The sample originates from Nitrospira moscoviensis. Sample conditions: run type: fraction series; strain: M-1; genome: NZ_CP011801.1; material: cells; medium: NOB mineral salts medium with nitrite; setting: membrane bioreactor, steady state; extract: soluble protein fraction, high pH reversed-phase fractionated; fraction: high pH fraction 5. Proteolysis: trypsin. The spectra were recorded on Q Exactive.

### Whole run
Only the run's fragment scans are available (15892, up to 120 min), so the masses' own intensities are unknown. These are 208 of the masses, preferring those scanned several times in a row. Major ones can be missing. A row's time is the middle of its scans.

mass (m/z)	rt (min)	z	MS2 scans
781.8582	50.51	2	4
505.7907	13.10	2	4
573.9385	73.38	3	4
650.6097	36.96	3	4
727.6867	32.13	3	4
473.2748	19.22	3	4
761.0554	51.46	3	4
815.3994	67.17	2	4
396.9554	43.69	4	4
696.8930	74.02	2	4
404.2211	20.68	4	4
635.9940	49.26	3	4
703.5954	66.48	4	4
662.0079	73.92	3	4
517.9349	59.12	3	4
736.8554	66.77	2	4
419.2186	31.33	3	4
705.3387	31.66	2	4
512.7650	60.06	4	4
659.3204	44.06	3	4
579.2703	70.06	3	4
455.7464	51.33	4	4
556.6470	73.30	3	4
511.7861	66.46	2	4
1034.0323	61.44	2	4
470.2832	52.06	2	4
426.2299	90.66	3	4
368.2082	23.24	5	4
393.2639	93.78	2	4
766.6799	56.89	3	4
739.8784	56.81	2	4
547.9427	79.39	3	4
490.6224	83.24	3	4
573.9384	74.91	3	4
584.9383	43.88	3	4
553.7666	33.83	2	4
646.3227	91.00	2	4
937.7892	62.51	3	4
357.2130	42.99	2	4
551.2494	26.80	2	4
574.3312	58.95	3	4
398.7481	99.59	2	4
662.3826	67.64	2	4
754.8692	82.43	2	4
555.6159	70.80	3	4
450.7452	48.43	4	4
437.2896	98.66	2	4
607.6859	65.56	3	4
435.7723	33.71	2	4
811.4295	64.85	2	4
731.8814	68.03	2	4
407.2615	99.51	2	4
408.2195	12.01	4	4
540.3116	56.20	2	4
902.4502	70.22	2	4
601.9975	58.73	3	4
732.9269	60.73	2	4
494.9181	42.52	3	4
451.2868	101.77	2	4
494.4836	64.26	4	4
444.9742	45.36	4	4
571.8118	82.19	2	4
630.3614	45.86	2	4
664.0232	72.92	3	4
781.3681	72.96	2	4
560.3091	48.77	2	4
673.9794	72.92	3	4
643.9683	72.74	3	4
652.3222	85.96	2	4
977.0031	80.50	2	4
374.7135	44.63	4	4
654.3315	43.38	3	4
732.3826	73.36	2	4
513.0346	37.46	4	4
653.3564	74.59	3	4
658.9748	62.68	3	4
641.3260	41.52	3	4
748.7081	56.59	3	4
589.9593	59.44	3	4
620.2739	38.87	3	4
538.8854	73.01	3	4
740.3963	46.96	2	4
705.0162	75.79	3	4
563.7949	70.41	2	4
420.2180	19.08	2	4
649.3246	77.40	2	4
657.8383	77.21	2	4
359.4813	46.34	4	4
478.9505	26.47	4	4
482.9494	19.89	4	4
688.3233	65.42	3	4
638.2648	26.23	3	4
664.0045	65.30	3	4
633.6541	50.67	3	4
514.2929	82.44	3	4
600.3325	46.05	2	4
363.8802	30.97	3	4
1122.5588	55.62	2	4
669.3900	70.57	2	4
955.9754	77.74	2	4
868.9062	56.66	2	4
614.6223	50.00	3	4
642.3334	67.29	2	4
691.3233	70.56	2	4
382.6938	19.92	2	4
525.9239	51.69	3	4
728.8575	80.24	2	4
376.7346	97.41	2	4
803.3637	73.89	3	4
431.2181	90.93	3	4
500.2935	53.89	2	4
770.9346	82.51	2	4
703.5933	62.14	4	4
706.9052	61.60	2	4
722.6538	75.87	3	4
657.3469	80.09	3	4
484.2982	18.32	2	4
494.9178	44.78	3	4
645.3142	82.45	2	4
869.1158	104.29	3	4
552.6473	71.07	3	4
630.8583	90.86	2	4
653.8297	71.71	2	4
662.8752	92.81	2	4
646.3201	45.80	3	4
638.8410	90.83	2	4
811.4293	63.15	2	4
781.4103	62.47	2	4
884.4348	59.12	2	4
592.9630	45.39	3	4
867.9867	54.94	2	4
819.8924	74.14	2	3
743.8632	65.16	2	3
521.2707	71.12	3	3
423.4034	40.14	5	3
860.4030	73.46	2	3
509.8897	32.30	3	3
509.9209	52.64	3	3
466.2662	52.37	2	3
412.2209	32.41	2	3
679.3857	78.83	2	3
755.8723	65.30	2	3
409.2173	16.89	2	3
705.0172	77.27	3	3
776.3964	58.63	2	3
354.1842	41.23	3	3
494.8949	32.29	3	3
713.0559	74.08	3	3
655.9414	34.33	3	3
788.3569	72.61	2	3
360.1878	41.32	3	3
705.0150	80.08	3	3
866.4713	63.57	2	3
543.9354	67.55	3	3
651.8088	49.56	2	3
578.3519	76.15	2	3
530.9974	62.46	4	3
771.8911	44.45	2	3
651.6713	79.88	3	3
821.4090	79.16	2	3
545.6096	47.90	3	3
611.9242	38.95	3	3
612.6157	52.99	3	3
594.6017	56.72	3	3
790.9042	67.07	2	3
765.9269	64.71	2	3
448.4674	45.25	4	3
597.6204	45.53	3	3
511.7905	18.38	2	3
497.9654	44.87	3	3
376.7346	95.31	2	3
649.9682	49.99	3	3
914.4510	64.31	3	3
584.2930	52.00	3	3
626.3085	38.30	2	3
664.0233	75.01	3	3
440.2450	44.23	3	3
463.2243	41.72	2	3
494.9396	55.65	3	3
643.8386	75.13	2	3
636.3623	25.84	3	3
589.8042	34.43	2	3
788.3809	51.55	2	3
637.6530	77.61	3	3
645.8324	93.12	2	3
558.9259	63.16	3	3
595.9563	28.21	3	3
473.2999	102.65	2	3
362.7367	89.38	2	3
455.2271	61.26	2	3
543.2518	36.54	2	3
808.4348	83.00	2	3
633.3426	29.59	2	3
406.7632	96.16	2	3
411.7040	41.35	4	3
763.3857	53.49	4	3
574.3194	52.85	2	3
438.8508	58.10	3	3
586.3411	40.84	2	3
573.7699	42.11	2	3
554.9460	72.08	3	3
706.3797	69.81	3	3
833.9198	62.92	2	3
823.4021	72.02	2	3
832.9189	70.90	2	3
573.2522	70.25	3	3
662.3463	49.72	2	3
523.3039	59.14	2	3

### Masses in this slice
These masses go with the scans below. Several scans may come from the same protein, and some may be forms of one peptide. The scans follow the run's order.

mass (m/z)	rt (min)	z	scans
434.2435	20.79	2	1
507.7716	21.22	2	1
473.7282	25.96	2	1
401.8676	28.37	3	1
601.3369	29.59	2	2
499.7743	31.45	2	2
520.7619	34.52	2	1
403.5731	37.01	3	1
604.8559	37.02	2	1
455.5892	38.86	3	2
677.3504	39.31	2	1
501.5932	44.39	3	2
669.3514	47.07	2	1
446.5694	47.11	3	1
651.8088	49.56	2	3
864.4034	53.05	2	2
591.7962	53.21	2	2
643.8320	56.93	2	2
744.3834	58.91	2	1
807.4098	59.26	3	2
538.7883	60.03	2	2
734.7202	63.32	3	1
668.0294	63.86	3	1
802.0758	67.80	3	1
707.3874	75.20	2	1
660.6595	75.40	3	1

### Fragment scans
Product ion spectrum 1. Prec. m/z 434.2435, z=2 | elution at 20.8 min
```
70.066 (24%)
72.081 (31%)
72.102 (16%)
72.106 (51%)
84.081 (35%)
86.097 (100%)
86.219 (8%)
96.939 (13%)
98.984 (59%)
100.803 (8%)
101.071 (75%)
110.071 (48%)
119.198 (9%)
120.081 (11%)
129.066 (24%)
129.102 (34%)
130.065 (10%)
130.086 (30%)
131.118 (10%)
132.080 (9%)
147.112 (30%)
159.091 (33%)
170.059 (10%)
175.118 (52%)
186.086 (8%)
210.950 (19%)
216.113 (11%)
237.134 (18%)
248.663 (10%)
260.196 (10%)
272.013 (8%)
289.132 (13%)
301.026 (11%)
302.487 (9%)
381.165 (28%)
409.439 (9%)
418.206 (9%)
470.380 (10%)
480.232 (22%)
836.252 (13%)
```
Proposed peptide: GAGWHVIK
Reliability: high
Fragment annotation: 147.11 (y1), 260.20 (y2), 248.66 (y4^2), 129.07 (b2), 186.09 (b3), 129.10 (y1-H2O), 130.09 (y1-NH3), 101.07 (a2), 237.13 (internal HV), 381.17 (internal GWH), 480.23 (internal GWHV), 72.08 (imm. V), 84.08 (imm. K-NH3), 86.10 (imm. L/I), 110.07 (imm. H), 159.09 (imm. W)

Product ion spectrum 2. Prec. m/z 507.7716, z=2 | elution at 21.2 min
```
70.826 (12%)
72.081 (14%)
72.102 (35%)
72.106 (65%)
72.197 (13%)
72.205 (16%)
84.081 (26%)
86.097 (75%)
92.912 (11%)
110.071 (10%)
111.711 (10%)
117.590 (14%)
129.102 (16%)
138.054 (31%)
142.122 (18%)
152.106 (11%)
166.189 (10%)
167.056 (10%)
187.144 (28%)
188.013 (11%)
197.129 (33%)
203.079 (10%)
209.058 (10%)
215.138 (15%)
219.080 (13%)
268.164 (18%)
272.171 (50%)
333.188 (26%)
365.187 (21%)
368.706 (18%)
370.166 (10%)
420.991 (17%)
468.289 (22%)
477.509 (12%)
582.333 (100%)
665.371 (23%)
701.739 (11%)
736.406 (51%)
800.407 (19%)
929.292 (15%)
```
Proposed peptide: LTAM[Oxidation]GGPVPR
Reliability: very high
Fragment annotation: 272.17 (y2), 468.29 (y4), 582.33 (y6), 365.19 (y7^2), 800.41 (y8), 215.14 (b2), 665.37 (y7-CH4SO), 333.19 (y7-CH4SO^2), 736.41 (y8-CH4SO), 197.13 (b2-H2O), 268.16 (b3-H2O), 187.14 (a2), 219.08 (internal AM[Oxidation]), 72.08 (imm. V), 86.10 (imm. L/I)

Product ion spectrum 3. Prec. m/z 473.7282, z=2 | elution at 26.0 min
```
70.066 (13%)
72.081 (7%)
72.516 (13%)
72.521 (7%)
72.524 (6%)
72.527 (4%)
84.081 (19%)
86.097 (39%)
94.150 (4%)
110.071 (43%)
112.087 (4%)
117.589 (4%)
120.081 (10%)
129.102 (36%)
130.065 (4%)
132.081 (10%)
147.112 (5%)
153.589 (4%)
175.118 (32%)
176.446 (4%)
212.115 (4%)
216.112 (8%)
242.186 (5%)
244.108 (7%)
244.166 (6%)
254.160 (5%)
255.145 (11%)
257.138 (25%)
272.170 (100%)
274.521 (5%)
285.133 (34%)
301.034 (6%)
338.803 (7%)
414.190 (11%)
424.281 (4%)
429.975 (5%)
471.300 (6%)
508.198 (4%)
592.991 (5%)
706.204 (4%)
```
Proposed peptide: HFFGADPR
Reliability: high
Fragment annotation: 175.12 (y1), 272.17 (y2), 285.13 (b2), 254.16 (y2-H2O), 255.15 (y2-NH3), 414.19 (b3-H2O), 257.14 (a2), 70.07 (imm. P), 110.07 (imm. H), 112.09 (imm. R-NH3), 120.08 (imm. F)

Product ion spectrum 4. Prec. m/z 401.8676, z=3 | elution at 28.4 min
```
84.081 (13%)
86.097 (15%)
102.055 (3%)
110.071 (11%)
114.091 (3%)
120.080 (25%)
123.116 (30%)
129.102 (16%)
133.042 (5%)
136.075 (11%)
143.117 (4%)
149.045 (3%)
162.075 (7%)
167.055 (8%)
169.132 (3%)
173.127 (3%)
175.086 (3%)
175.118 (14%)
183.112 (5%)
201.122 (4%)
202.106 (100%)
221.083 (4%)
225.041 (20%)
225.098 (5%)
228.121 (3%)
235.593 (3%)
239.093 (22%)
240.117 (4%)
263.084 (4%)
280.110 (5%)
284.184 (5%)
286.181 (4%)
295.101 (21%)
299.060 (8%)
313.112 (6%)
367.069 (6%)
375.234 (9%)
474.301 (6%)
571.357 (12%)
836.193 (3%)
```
Proposed peptide: C[Carbamidomethyl]FSHTPVSIR
Reliability: high
Fragment annotation: 175.12 (y1), 375.23 (y3), 474.30 (y4), 571.36 (y5), 286.18 (y5^2), 133.04 (a1), 280.11 (a2), 86.10 (imm. L/I), 110.07 (imm. H), 120.08 (imm. F)

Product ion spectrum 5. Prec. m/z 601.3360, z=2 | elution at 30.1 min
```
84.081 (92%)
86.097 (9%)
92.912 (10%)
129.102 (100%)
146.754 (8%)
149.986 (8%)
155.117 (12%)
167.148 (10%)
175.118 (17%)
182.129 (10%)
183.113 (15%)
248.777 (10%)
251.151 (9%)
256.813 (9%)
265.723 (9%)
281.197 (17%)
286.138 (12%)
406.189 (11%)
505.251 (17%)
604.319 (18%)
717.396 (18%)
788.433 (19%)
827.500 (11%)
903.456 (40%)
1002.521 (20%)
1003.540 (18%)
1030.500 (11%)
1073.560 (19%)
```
Proposed peptide: KAVDALVVAC[Carbamidomethyl]R
Reliability: very high
Fragment annotation: 175.12 (y1), 406.19 (y3), 505.25 (y4), 604.32 (y5), 717.40 (y6), 788.43 (y7), 903.46 (y8), 1002.52 (y9), 1073.56 (y10), 182.13 (b2-H2O), 183.11 (b2-NH3), 281.20 (b3-H2O), 286.14 (internal AVD), 86.10 (imm. L/I)

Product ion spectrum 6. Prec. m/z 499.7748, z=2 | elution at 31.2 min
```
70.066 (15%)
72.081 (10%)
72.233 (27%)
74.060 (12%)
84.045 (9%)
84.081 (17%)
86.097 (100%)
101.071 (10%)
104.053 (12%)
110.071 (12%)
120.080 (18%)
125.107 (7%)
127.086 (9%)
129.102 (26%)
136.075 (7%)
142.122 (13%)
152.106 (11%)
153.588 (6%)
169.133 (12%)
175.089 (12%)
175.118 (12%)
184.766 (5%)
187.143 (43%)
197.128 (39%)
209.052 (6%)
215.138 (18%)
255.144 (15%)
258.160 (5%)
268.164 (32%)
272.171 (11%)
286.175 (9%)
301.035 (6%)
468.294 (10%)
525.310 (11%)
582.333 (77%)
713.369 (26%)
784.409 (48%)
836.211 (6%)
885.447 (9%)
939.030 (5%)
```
Compared with scan 2, this peptide measures about 15.99 Da lighter. Shared peaks include that scan's b2, y2, y4 and y6. Moved by the same mass: scan 2's y8 to 784.41.
Proposed peptide: LTAMGGPVPR
Reliability: very high
Fragment annotation: 175.12 (y1), 272.17 (y2), 468.29 (y4), 525.31 (y5), 582.33 (y6), 713.37 (y7), 784.41 (y8), 885.45 (y9), 215.14 (b2), 286.18 (b3), 255.14 (y2-NH3), 197.13 (b2-H2O), 268.16 (b3-H2O), 187.14 (a2), 70.07 (imm. P), 72.08 (imm. V), 74.06 (imm. T), 86.10 (imm. L/I), 104.05 (imm. M)

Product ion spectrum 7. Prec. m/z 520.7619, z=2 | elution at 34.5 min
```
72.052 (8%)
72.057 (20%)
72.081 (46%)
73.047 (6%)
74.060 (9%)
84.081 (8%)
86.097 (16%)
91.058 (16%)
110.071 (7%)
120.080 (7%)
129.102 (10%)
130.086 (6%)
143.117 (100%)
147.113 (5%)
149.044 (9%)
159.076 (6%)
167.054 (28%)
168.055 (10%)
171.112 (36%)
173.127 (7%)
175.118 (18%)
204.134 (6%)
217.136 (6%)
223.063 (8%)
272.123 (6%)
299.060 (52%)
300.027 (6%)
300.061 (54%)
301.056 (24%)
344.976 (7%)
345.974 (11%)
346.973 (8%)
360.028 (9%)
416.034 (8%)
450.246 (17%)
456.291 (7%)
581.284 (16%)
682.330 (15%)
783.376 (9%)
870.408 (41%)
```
Proposed peptide: AVSTTMGFAR
Reliability: very high
Fragment annotation: 175.12 (y1), 450.25 (y4), 581.28 (y5), 682.33 (y6), 783.38 (y7), 870.41 (y8), 171.11 (b2), 143.12 (a2), 72.08 (imm. V), 74.06 (imm. T), 120.08 (imm. F)

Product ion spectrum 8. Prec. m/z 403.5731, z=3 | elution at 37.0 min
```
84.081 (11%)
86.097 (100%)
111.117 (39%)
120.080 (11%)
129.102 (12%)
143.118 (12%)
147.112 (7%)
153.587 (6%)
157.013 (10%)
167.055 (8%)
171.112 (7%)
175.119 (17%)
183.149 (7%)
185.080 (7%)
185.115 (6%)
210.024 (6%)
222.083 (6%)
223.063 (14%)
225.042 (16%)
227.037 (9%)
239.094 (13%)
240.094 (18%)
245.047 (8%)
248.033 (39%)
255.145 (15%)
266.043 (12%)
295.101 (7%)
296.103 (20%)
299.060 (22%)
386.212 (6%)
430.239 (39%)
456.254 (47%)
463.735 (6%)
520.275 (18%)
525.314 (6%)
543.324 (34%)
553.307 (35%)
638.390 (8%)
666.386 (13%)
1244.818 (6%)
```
Proposed peptide: ARLDPILGTPR
Reliability: very high
Fragment annotation: 175.12 (y1), 430.24 (y4), 543.32 (y5), 456.25 (b4), 553.31 (b5), 666.39 (b6), 255.15 (y2-NH3), 525.31 (y5-H2O), 638.39 (y6-H2O), 143.12 (internal LG-CO), 171.11 (internal LG), 86.10 (imm. L/I)

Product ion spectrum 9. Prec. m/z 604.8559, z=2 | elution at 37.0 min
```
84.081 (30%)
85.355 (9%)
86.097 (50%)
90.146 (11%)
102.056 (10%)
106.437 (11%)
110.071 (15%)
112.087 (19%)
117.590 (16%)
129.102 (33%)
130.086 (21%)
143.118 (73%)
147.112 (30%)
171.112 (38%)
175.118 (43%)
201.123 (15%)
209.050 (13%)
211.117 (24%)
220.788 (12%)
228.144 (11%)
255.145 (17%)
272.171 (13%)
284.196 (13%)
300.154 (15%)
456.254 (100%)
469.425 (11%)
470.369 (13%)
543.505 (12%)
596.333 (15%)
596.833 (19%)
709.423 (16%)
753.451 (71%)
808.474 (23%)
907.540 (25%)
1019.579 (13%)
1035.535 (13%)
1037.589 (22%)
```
Proposed peptide: ARLDPILGTPR
Reliability: high
Fragment annotation: 175.12 (y1), 272.17 (y2), 753.45 (y7), 228.14 (b2), 456.25 (b4), 255.15 (y2-NH3), 211.12 (b2-NH3), 284.20 (internal ILG), 86.10 (imm. L/I), 112.09 (imm. R-NH3)

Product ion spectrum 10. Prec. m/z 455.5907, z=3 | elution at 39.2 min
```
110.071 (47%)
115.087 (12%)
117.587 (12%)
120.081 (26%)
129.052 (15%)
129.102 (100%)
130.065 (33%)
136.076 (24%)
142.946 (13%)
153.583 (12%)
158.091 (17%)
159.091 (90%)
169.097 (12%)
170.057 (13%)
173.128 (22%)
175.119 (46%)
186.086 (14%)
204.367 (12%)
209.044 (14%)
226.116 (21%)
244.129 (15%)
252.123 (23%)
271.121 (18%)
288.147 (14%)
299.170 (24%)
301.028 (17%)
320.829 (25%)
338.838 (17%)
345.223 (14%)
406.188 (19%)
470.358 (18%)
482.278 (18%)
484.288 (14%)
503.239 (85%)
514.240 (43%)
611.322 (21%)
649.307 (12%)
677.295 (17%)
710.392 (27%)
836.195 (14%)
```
Proposed peptide: DKINALVEHGLR
Reliability: very high
Fragment annotation: 175.12 (y1), 345.22 (y3), 482.28 (y4), 611.32 (y5), 710.39 (y6), 244.13 (b2), 158.09 (y1-NH3), 226.12 (b2-H2O), 299.17 (internal INA), 110.07 (imm. H)

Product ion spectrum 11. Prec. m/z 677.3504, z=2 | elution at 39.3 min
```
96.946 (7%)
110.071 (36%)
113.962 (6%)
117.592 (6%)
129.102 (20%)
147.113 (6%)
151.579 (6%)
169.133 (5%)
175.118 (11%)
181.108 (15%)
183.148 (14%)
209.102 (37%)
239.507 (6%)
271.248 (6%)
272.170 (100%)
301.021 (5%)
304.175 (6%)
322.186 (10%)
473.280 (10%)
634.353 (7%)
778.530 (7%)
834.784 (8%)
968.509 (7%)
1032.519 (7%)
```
Proposed peptide: HAIASLGM[Oxidation]IGDPR
Reliability: high
Fragment annotation: 175.12 (y1), 272.17 (y2), 209.10 (b2), 322.19 (b3), 968.51 (y10-CH4SO), 304.18 (b3-H2O), 181.11 (a2), 110.07 (imm. H)

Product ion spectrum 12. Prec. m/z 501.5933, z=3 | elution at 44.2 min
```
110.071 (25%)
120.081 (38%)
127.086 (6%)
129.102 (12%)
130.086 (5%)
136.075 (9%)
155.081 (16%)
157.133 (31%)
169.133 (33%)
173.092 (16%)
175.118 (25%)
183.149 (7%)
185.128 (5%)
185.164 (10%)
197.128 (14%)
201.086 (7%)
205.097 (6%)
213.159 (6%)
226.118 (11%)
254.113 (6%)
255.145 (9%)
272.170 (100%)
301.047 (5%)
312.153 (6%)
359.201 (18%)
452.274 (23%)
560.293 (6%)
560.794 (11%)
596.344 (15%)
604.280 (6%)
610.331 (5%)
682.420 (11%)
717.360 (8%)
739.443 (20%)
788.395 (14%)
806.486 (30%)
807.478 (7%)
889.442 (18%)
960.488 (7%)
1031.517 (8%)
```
Proposed peptide: EAAATALGQFRDPR
Reliability: high
Fragment annotation: 175.12 (y1), 272.17 (y2), 201.09 (b2), 960.49 (b10), 255.15 (y2-NH3), 254.11 (b3-H2O), 610.33 (b7-H2O), 173.09 (a2), 120.08 (imm. F)

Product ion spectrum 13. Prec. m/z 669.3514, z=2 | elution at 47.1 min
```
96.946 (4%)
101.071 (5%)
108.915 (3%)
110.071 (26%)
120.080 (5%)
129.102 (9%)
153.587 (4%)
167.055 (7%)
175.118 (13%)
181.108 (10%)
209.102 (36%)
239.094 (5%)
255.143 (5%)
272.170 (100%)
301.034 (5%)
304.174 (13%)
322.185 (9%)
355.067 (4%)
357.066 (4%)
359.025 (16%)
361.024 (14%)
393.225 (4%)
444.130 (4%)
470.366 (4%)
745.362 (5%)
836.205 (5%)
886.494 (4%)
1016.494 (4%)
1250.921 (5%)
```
Relative to scan 11, the neutral mass is about 16.00 Da lighter. Recurring here: that scan's b2, b3, y1 and y2.
Proposed peptide: HAIASLGMIGDPR
Reliability: very high
Fragment annotation: 175.12 (y1), 272.17 (y2), 745.36 (y7), 209.10 (b2), 322.19 (b3), 393.23 (b4), 255.14 (y2-NH3), 304.17 (b3-H2O), 181.11 (a2), 110.07 (imm. H)

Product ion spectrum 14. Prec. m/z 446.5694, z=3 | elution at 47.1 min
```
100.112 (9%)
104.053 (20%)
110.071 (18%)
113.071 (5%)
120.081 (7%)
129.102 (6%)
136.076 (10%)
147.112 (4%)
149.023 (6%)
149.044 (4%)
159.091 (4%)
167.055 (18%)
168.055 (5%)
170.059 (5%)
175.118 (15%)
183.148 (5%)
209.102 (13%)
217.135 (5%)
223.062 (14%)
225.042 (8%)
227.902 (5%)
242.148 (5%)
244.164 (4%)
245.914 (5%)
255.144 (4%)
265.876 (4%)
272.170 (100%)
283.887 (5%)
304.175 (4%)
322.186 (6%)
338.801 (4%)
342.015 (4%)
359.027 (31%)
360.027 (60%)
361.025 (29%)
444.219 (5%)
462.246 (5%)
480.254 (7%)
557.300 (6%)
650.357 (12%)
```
The same neutral mass as scan 13, in a different charge state and at about the same time. The peaks in common include scan 13's b2, b3, y1 and y2.
Proposed peptide: HAIASLGMIGDPR
Reliability: very high
Fragment annotation: 175.12 (y1), 272.17 (y2), 444.22 (y4), 557.30 (y5), 209.10 (b2), 322.19 (b3), 480.25 (b5), 650.36 (b7), 255.14 (y2-NH3), 304.18 (b3-H2O), 462.25 (b5-H2O), 104.05 (imm. M), 110.07 (imm. H)

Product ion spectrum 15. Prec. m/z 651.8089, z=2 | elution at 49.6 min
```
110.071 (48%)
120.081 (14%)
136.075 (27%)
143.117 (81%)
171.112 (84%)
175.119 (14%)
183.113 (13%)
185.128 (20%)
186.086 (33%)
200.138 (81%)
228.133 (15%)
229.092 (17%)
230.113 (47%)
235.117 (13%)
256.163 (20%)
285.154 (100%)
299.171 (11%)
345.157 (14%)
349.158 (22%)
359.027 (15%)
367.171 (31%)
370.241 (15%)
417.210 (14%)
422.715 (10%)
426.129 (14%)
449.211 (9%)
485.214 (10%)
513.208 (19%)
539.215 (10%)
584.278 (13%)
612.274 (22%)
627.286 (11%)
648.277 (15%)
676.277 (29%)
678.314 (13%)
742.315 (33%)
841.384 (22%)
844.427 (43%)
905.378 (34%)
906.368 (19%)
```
Proposed peptide: no peptide assigned

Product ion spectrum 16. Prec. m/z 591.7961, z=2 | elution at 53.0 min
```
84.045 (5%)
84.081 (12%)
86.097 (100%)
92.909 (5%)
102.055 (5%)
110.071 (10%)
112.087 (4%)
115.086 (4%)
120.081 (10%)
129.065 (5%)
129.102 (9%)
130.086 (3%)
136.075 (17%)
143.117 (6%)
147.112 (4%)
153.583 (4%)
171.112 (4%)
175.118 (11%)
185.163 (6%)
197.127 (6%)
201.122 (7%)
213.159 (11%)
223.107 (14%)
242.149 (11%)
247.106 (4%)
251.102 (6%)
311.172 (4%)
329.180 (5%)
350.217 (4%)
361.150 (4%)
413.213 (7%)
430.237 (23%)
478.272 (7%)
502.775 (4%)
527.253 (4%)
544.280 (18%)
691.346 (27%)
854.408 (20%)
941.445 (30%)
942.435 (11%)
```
Proposed peptide: AGLSYFNPTGR
Reliability: very high
Fragment annotation: 175.12 (y1), 430.24 (y4), 544.28 (y5), 691.35 (y6), 854.41 (y7), 941.45 (y8), 129.07 (b2), 242.15 (b3), 329.18 (b4), 413.21 (y4-NH3), 527.25 (y5-NH3), 311.17 (b4-H2O), 143.12 (internal GL-CO), 171.11 (internal GL), 201.12 (internal LS), 223.11 (internal SY-CO), 251.10 (internal SY), 86.10 (imm. L/I), 112.09 (imm. R-NH3), 120.08 (imm. F), 136.08 (imm. Y)

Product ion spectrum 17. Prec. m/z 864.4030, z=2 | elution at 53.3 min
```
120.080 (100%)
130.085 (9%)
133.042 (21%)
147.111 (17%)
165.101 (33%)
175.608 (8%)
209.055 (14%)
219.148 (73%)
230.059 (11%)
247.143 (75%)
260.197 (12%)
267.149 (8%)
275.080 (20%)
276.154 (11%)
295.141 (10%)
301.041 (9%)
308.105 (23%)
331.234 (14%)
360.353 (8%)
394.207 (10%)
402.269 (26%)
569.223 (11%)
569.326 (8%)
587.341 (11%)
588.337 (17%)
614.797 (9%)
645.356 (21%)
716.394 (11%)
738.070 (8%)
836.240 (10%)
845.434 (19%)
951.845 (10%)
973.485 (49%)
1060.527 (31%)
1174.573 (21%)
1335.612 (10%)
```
Proposed peptide: VFFC[Carbamidomethyl]NSGAEANEAAIK
Reliability: very high
Fragment annotation: 147.11 (y1), 260.20 (y2), 331.23 (y3), 402.27 (y4), 645.36 (y6), 716.39 (y7), 845.43 (y8), 973.49 (y10), 1060.53 (y11), 1174.57 (y12), 247.14 (b2), 394.21 (b3), 130.09 (y1-NH3), 219.15 (a2), 267.15 (internal FF-CO), 275.08 (internal C[Carbamidomethyl]N), 295.14 (internal FF), 308.11 (internal FC[Carbamidomethyl]), 120.08 (imm. F), 133.04 (imm. C(cam))

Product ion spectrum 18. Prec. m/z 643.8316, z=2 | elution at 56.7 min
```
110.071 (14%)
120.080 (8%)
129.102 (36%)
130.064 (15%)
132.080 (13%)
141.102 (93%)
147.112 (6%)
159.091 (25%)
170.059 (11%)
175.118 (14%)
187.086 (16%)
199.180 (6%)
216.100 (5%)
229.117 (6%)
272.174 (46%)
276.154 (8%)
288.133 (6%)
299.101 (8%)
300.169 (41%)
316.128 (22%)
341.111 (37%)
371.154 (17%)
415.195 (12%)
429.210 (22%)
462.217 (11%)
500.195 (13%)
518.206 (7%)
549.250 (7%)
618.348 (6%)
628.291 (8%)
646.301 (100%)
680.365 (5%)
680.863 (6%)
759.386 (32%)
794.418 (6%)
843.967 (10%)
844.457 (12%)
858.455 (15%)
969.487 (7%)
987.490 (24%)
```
Proposed peptide: IWEVLPSGEEK
Reliability: very high
Fragment annotation: 147.11 (y1), 276.15 (y2), 462.22 (y4), 549.25 (y5), 646.30 (y6), 759.39 (y7), 858.46 (y8), 987.49 (y9), 300.17 (b2), 429.21 (b3), 129.10 (y1-H2O), 628.29 (y6-H2O), 969.49 (y9-H2O), 272.17 (a2), 229.12 (internal EV), 288.13 (internal WE-CO), 316.13 (internal WE), 371.15 (internal PSGE), 415.20 (internal WEV), 500.20 (internal PSGEE), 159.09 (imm. W)

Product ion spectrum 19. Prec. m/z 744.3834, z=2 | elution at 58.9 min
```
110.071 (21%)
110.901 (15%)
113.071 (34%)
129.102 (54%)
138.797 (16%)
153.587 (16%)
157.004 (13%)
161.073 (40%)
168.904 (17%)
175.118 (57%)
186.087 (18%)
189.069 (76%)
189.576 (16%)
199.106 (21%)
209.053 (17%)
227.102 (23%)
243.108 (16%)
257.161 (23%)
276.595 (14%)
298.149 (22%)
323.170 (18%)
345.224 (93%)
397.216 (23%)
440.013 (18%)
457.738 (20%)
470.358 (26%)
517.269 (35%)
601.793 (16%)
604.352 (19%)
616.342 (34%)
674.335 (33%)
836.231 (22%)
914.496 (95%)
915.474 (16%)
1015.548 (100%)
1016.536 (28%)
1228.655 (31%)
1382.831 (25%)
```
Proposed peptide: GMAGGVTGQLVGDGLR
Reliability: very high
Fragment annotation: 175.12 (y1), 345.22 (y3), 517.27 (y5), 616.34 (y6), 914.50 (y9), 1015.55 (y10), 1228.66 (y13), 189.07 (b2), 161.07 (a2), 186.09 (internal GQ)

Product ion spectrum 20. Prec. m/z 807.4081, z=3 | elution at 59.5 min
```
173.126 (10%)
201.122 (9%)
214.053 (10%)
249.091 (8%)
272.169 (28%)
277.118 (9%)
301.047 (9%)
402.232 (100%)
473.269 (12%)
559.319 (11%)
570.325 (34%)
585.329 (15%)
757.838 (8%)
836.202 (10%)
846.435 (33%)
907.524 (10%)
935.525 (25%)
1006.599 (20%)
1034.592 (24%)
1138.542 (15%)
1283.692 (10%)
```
Proposed peptide: VTEVRPGPVVTM[Oxidation]YEFEPAPGTK
Reliability: high
Fragment annotation: 402.23 (y4), 473.27 (y5), 570.33 (y6), 846.44 (y8), 1138.54 (y10), 201.12 (b2), 585.33 (b5), 935.53 (b9), 1034.59 (b10), 559.32 (b11-H2O^2), 173.13 (a2), 1006.60 (a10), 249.09 (internal TM[Oxidation]), 277.12 (internal EF)

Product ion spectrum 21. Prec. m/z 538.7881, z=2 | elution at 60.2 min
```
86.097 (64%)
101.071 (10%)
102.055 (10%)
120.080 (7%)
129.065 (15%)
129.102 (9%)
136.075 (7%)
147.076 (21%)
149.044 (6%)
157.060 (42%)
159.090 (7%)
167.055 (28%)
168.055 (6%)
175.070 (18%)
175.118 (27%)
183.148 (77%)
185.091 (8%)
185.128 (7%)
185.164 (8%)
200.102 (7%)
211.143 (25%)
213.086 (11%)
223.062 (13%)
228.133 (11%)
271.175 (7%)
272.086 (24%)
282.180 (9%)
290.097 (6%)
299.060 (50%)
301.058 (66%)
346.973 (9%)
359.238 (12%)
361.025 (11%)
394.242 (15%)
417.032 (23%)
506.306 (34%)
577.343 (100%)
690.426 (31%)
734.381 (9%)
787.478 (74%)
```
Proposed peptide: SSDPIAFALR
Reliability: very high
Fragment annotation: 175.12 (y1), 359.24 (y3), 506.31 (y4), 577.34 (y5), 690.43 (y6), 787.48 (y7), 394.24 (y7^2), 175.07 (b2), 290.10 (b3), 271.18 (y2-NH3), 157.06 (b2-H2O), 272.09 (b3-H2O), 147.08 (a2), 183.15 (internal PI-CO), 185.09 (internal DP-CO), 185.13 (internal IA), 211.14 (internal PI), 213.09 (internal DP), 282.18 (internal PIA), 86.10 (imm. L/I), 120.08 (imm. F)

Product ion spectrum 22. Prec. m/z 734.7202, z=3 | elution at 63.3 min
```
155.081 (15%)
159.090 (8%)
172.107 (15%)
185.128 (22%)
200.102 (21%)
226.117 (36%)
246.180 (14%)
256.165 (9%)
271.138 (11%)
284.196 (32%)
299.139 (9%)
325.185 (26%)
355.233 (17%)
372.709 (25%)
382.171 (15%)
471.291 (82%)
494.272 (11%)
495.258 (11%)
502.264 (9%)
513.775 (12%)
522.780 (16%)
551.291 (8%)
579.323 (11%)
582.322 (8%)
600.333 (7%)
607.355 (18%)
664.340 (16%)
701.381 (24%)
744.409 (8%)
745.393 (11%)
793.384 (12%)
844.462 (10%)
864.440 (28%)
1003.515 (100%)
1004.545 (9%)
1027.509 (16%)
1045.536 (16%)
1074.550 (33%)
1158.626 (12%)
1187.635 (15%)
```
Proposed peptide: QAAQLIHVSNLYYTEPQVK
Reliability: high
Fragment annotation: 246.18 (y2), 471.29 (y4), 600.33 (y5), 701.38 (y6), 864.44 (y7), 1027.51 (y8), 200.10 (b2), 271.14 (b3), 582.32 (y5-H2O), 382.17 (b4-NH3), 494.27 (b5-H2O), 495.26 (b5-NH3), 607.36 (b6-H2O), 744.41 (b7-H2O), 745.39 (b7-NH3), 372.71 (b7-H2O^2), 844.46 (b8-NH3), 1045.54 (b10-NH3), 522.78 (b10-H2O^2), 1158.63 (b11-NH3), 579.32 (b11-H2O^2), 172.11 (a2), 226.12 (internal PQ), 325.19 (internal PQV), 355.23 (internal QLI)

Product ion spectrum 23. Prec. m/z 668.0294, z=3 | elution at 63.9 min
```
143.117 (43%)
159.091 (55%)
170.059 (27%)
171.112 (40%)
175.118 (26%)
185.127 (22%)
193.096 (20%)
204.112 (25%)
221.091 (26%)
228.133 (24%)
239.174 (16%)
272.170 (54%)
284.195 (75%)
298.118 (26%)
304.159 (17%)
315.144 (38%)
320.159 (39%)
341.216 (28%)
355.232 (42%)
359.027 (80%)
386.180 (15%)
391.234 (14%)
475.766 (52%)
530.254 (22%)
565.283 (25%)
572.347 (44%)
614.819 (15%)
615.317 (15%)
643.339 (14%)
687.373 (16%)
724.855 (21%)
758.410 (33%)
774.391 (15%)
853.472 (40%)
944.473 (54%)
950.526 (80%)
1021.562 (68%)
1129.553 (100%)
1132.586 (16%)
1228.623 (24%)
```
Proposed peptide: GLIAVVGYVGQGEADTAKPR as its M+1 isotope
Reliability: very high
Fragment annotation: 175.12 (y1), 272.17 (y2), 572.35 (y5), 687.37 (y6), 758.41 (y7), 944.47 (y9), 1129.55 (y11), 565.28 (y11^2), 1228.62 (y12), 614.82 (y12^2), 724.86 (y14^2), 774.39 (y15^2), 171.11 (b2), 284.20 (b3), 355.23 (b4), 143.12 (a2), 185.13 (internal IA), 193.10 (internal GY-CO), 221.09 (internal GY), 320.16 (internal VGY), 615.32 (y12^2 isotope)

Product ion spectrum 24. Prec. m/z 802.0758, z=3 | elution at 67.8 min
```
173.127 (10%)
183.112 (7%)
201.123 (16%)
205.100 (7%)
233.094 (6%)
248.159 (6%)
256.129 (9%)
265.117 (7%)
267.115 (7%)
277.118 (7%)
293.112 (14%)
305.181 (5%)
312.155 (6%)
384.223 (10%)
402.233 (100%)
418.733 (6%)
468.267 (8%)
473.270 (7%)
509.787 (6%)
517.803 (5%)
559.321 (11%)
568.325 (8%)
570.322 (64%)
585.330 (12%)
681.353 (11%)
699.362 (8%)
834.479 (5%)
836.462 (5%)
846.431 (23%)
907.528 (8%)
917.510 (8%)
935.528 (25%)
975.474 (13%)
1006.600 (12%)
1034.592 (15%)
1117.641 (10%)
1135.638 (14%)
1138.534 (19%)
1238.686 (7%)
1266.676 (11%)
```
Compared with scan 20, the neutral mass is about 16.00 Da lighter. Shared peaks include scan 20's b5, b9, b10, y4, y5, y6, y8 and y10.
Proposed peptide: VTEVRPGPVVTMYEFEPAPGTK
Reliability: very high
Fragment annotation: 248.16 (y2), 305.18 (y3), 402.23 (y4), 473.27 (y5), 570.32 (y6), 699.36 (y7), 846.43 (y8), 975.47 (y9), 1138.53 (y10), 201.12 (b2), 585.33 (b5), 836.46 (b8), 418.73 (b8^2), 935.53 (b9), 468.27 (b9^2), 1034.59 (b10), 517.80 (b10^2), 1135.64 (b11), 568.33 (b11^2), 1266.68 (b12), 384.22 (y4-H2O), 681.35 (y7-H2O), 183.11 (b2-H2O), 312.16 (b3-H2O), 917.51 (b9-H2O), 1117.64 (b11-H2O), 559.32 (b11-H2O^2), 173.13 (a2), 907.53 (a9), 1006.60 (a10), 1238.69 (a12), 205.10 (internal TM-CO), 233.09 (internal TM), 256.13 (internal PGT), 265.12 (internal YE-CO), 277.12 (internal EF), 293.11 (internal YE)

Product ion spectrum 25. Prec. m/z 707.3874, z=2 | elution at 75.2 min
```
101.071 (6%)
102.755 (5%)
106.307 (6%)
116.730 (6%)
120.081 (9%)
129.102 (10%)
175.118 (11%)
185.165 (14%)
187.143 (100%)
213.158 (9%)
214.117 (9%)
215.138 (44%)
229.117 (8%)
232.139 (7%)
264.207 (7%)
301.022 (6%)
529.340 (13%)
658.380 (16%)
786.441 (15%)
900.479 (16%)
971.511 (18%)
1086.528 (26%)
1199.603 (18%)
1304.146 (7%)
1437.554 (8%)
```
Proposed peptide: TILDANGAEALLGR
Reliability: very high
Fragment annotation: 175.12 (y1), 232.14 (y2), 529.34 (y5), 658.38 (y6), 786.44 (y8), 900.48 (y9), 971.51 (y10), 1086.53 (y11), 215.14 (b2), 187.14 (a2), 229.12 (internal LD)

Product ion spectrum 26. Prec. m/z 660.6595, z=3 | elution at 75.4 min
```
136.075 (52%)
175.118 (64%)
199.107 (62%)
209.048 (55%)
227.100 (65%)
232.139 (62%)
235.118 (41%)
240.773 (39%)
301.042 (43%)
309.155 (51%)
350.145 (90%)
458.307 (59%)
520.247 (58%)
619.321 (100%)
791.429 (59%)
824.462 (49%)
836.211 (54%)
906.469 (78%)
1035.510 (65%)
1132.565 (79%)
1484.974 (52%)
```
Proposed peptide: VAPHDVPMPEN[Deamidated]GFEILGR as its M+1 isotope
Reliability: high
Fragment annotation: 175.12 (y1), 232.14 (y2), 458.31 (y4), 791.43 (y7), 906.47 (y8), 1035.51 (y9), 1132.57 (y10), 520.25 (b5), 619.32 (b6), 199.11 (internal PE-CO), 227.10 (internal PE), 235.12 (internal PH), 350.15 (internal PHD)

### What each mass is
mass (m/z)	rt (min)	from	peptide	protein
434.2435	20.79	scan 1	GAGWHVIK	pdhA
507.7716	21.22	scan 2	LTAM[Oxidation]GGPVPR	pdhA
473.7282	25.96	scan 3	HFFGADPR	pdhA
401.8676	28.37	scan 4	C[Carbamidomethyl]FSHTPVSIR	ftsK
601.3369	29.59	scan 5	KAVDALVVAC[Carbamidomethyl]R	HEAT repeat domain-containing protein (A0A0K2GJ22)
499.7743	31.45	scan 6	LTAMGGPVPR	pdhA
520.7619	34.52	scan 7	AVSTTMGFAR	pdhA
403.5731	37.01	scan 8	ARLDPILGTPR	Nucleotidyl transferase AbiEii/AbiGii toxin family protein (A0A0K2GEZ1)
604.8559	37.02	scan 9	ARLDPILGTPR	Nucleotidyl transferase AbiEii/AbiGii toxin family protein (A0A0K2GEZ1)
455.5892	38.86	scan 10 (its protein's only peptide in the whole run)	DKINALVEHGLR	PqiB family protein (A0A0K2GJE9) (rests on one peptide)
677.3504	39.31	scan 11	HAIASLGM[Oxidation]IGDPR	HEAT repeat domain-containing protein (A0A0K2GJ22)
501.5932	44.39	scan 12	EAAATALGQFRDPR	HEAT repeat domain-containing protein (A0A0K2GJ22)
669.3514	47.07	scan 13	HAIASLGMIGDPR	HEAT repeat domain-containing protein (A0A0K2GJ22)
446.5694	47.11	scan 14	HAIASLGMIGDPR	HEAT repeat domain-containing protein (A0A0K2GJ22)
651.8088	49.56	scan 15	unassigned	-
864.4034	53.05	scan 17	VFFC[Carbamidomethyl]NSGAEANEAAIK	argD
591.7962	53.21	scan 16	AGLSYFNPTGR	Uncharacterized protein (A0A0K2GFL3)
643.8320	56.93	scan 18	IWEVLPSGEEK	Uncharacterized protein (A0A0K2GGD6)
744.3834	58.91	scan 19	GMAGGVTGQLVGDGLR	ftsK
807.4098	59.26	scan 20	VTEVRPGPVVTM[Oxidation]YEFEPAPGTK	ftsK
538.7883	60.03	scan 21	SSDPIAFALR	Uncharacterized protein (A0A0K2GFL3)
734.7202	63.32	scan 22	QAAQLIHVSNLYYTEPQVK	argD
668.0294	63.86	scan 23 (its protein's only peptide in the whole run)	GLIAVVGYVGQGEADTAKPR as its M+1 isotope	nadE (rests on one peptide)
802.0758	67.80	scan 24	VTEVRPGPVVTMYEFEPAPGTK	ftsK
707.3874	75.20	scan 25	TILDANGAEALLGR	ftsK
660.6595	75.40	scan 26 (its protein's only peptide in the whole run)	VAPHDVPMPEN[Deamidated]GFEILGR as its M+1 isotope	HTH luxR-type domain-containing protein (A0A0K2GBB2) (rests on one peptide)

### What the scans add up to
- Scans 1, 2, 3, 6 and 7: 4 peptides of Pyruvate dehydrogenase E1 component (pdhA, A0A0K2GIK6). These scans cover residues 289-296, 341-348, 460-469 and 496-505 of its 893 residues.
- Scans 4, 19, 20, 24 and 25: 4 peptides of DNA translocase FtsK 2 (ftsK, A0A0K2G7I9). These scans cover residues 100-109, 145-160, 338-359 and 668-681 of its 809 residues.
- Scans 5, 11, 12, 13 and 14: 3 peptides of HEAT repeat domain-containing protein (NITMOv2_4500, A0A0K2GJ22). These scans cover residues 126-136, 277-289 and 323-336 of its 454 residues.
- Scans 16 and 21: 2 peptides of Uncharacterized protein (NITMOv2_3356, A0A0K2GFL3). These scans cover residues 2-11 and 309-319 of its 593 residues.
- Scans 17 and 22: 2 peptides of Acetylornithine aminotransferase (argD, A0A0K2G7C3). These scans cover residues 67-85 and 99-114 of its 405 residues.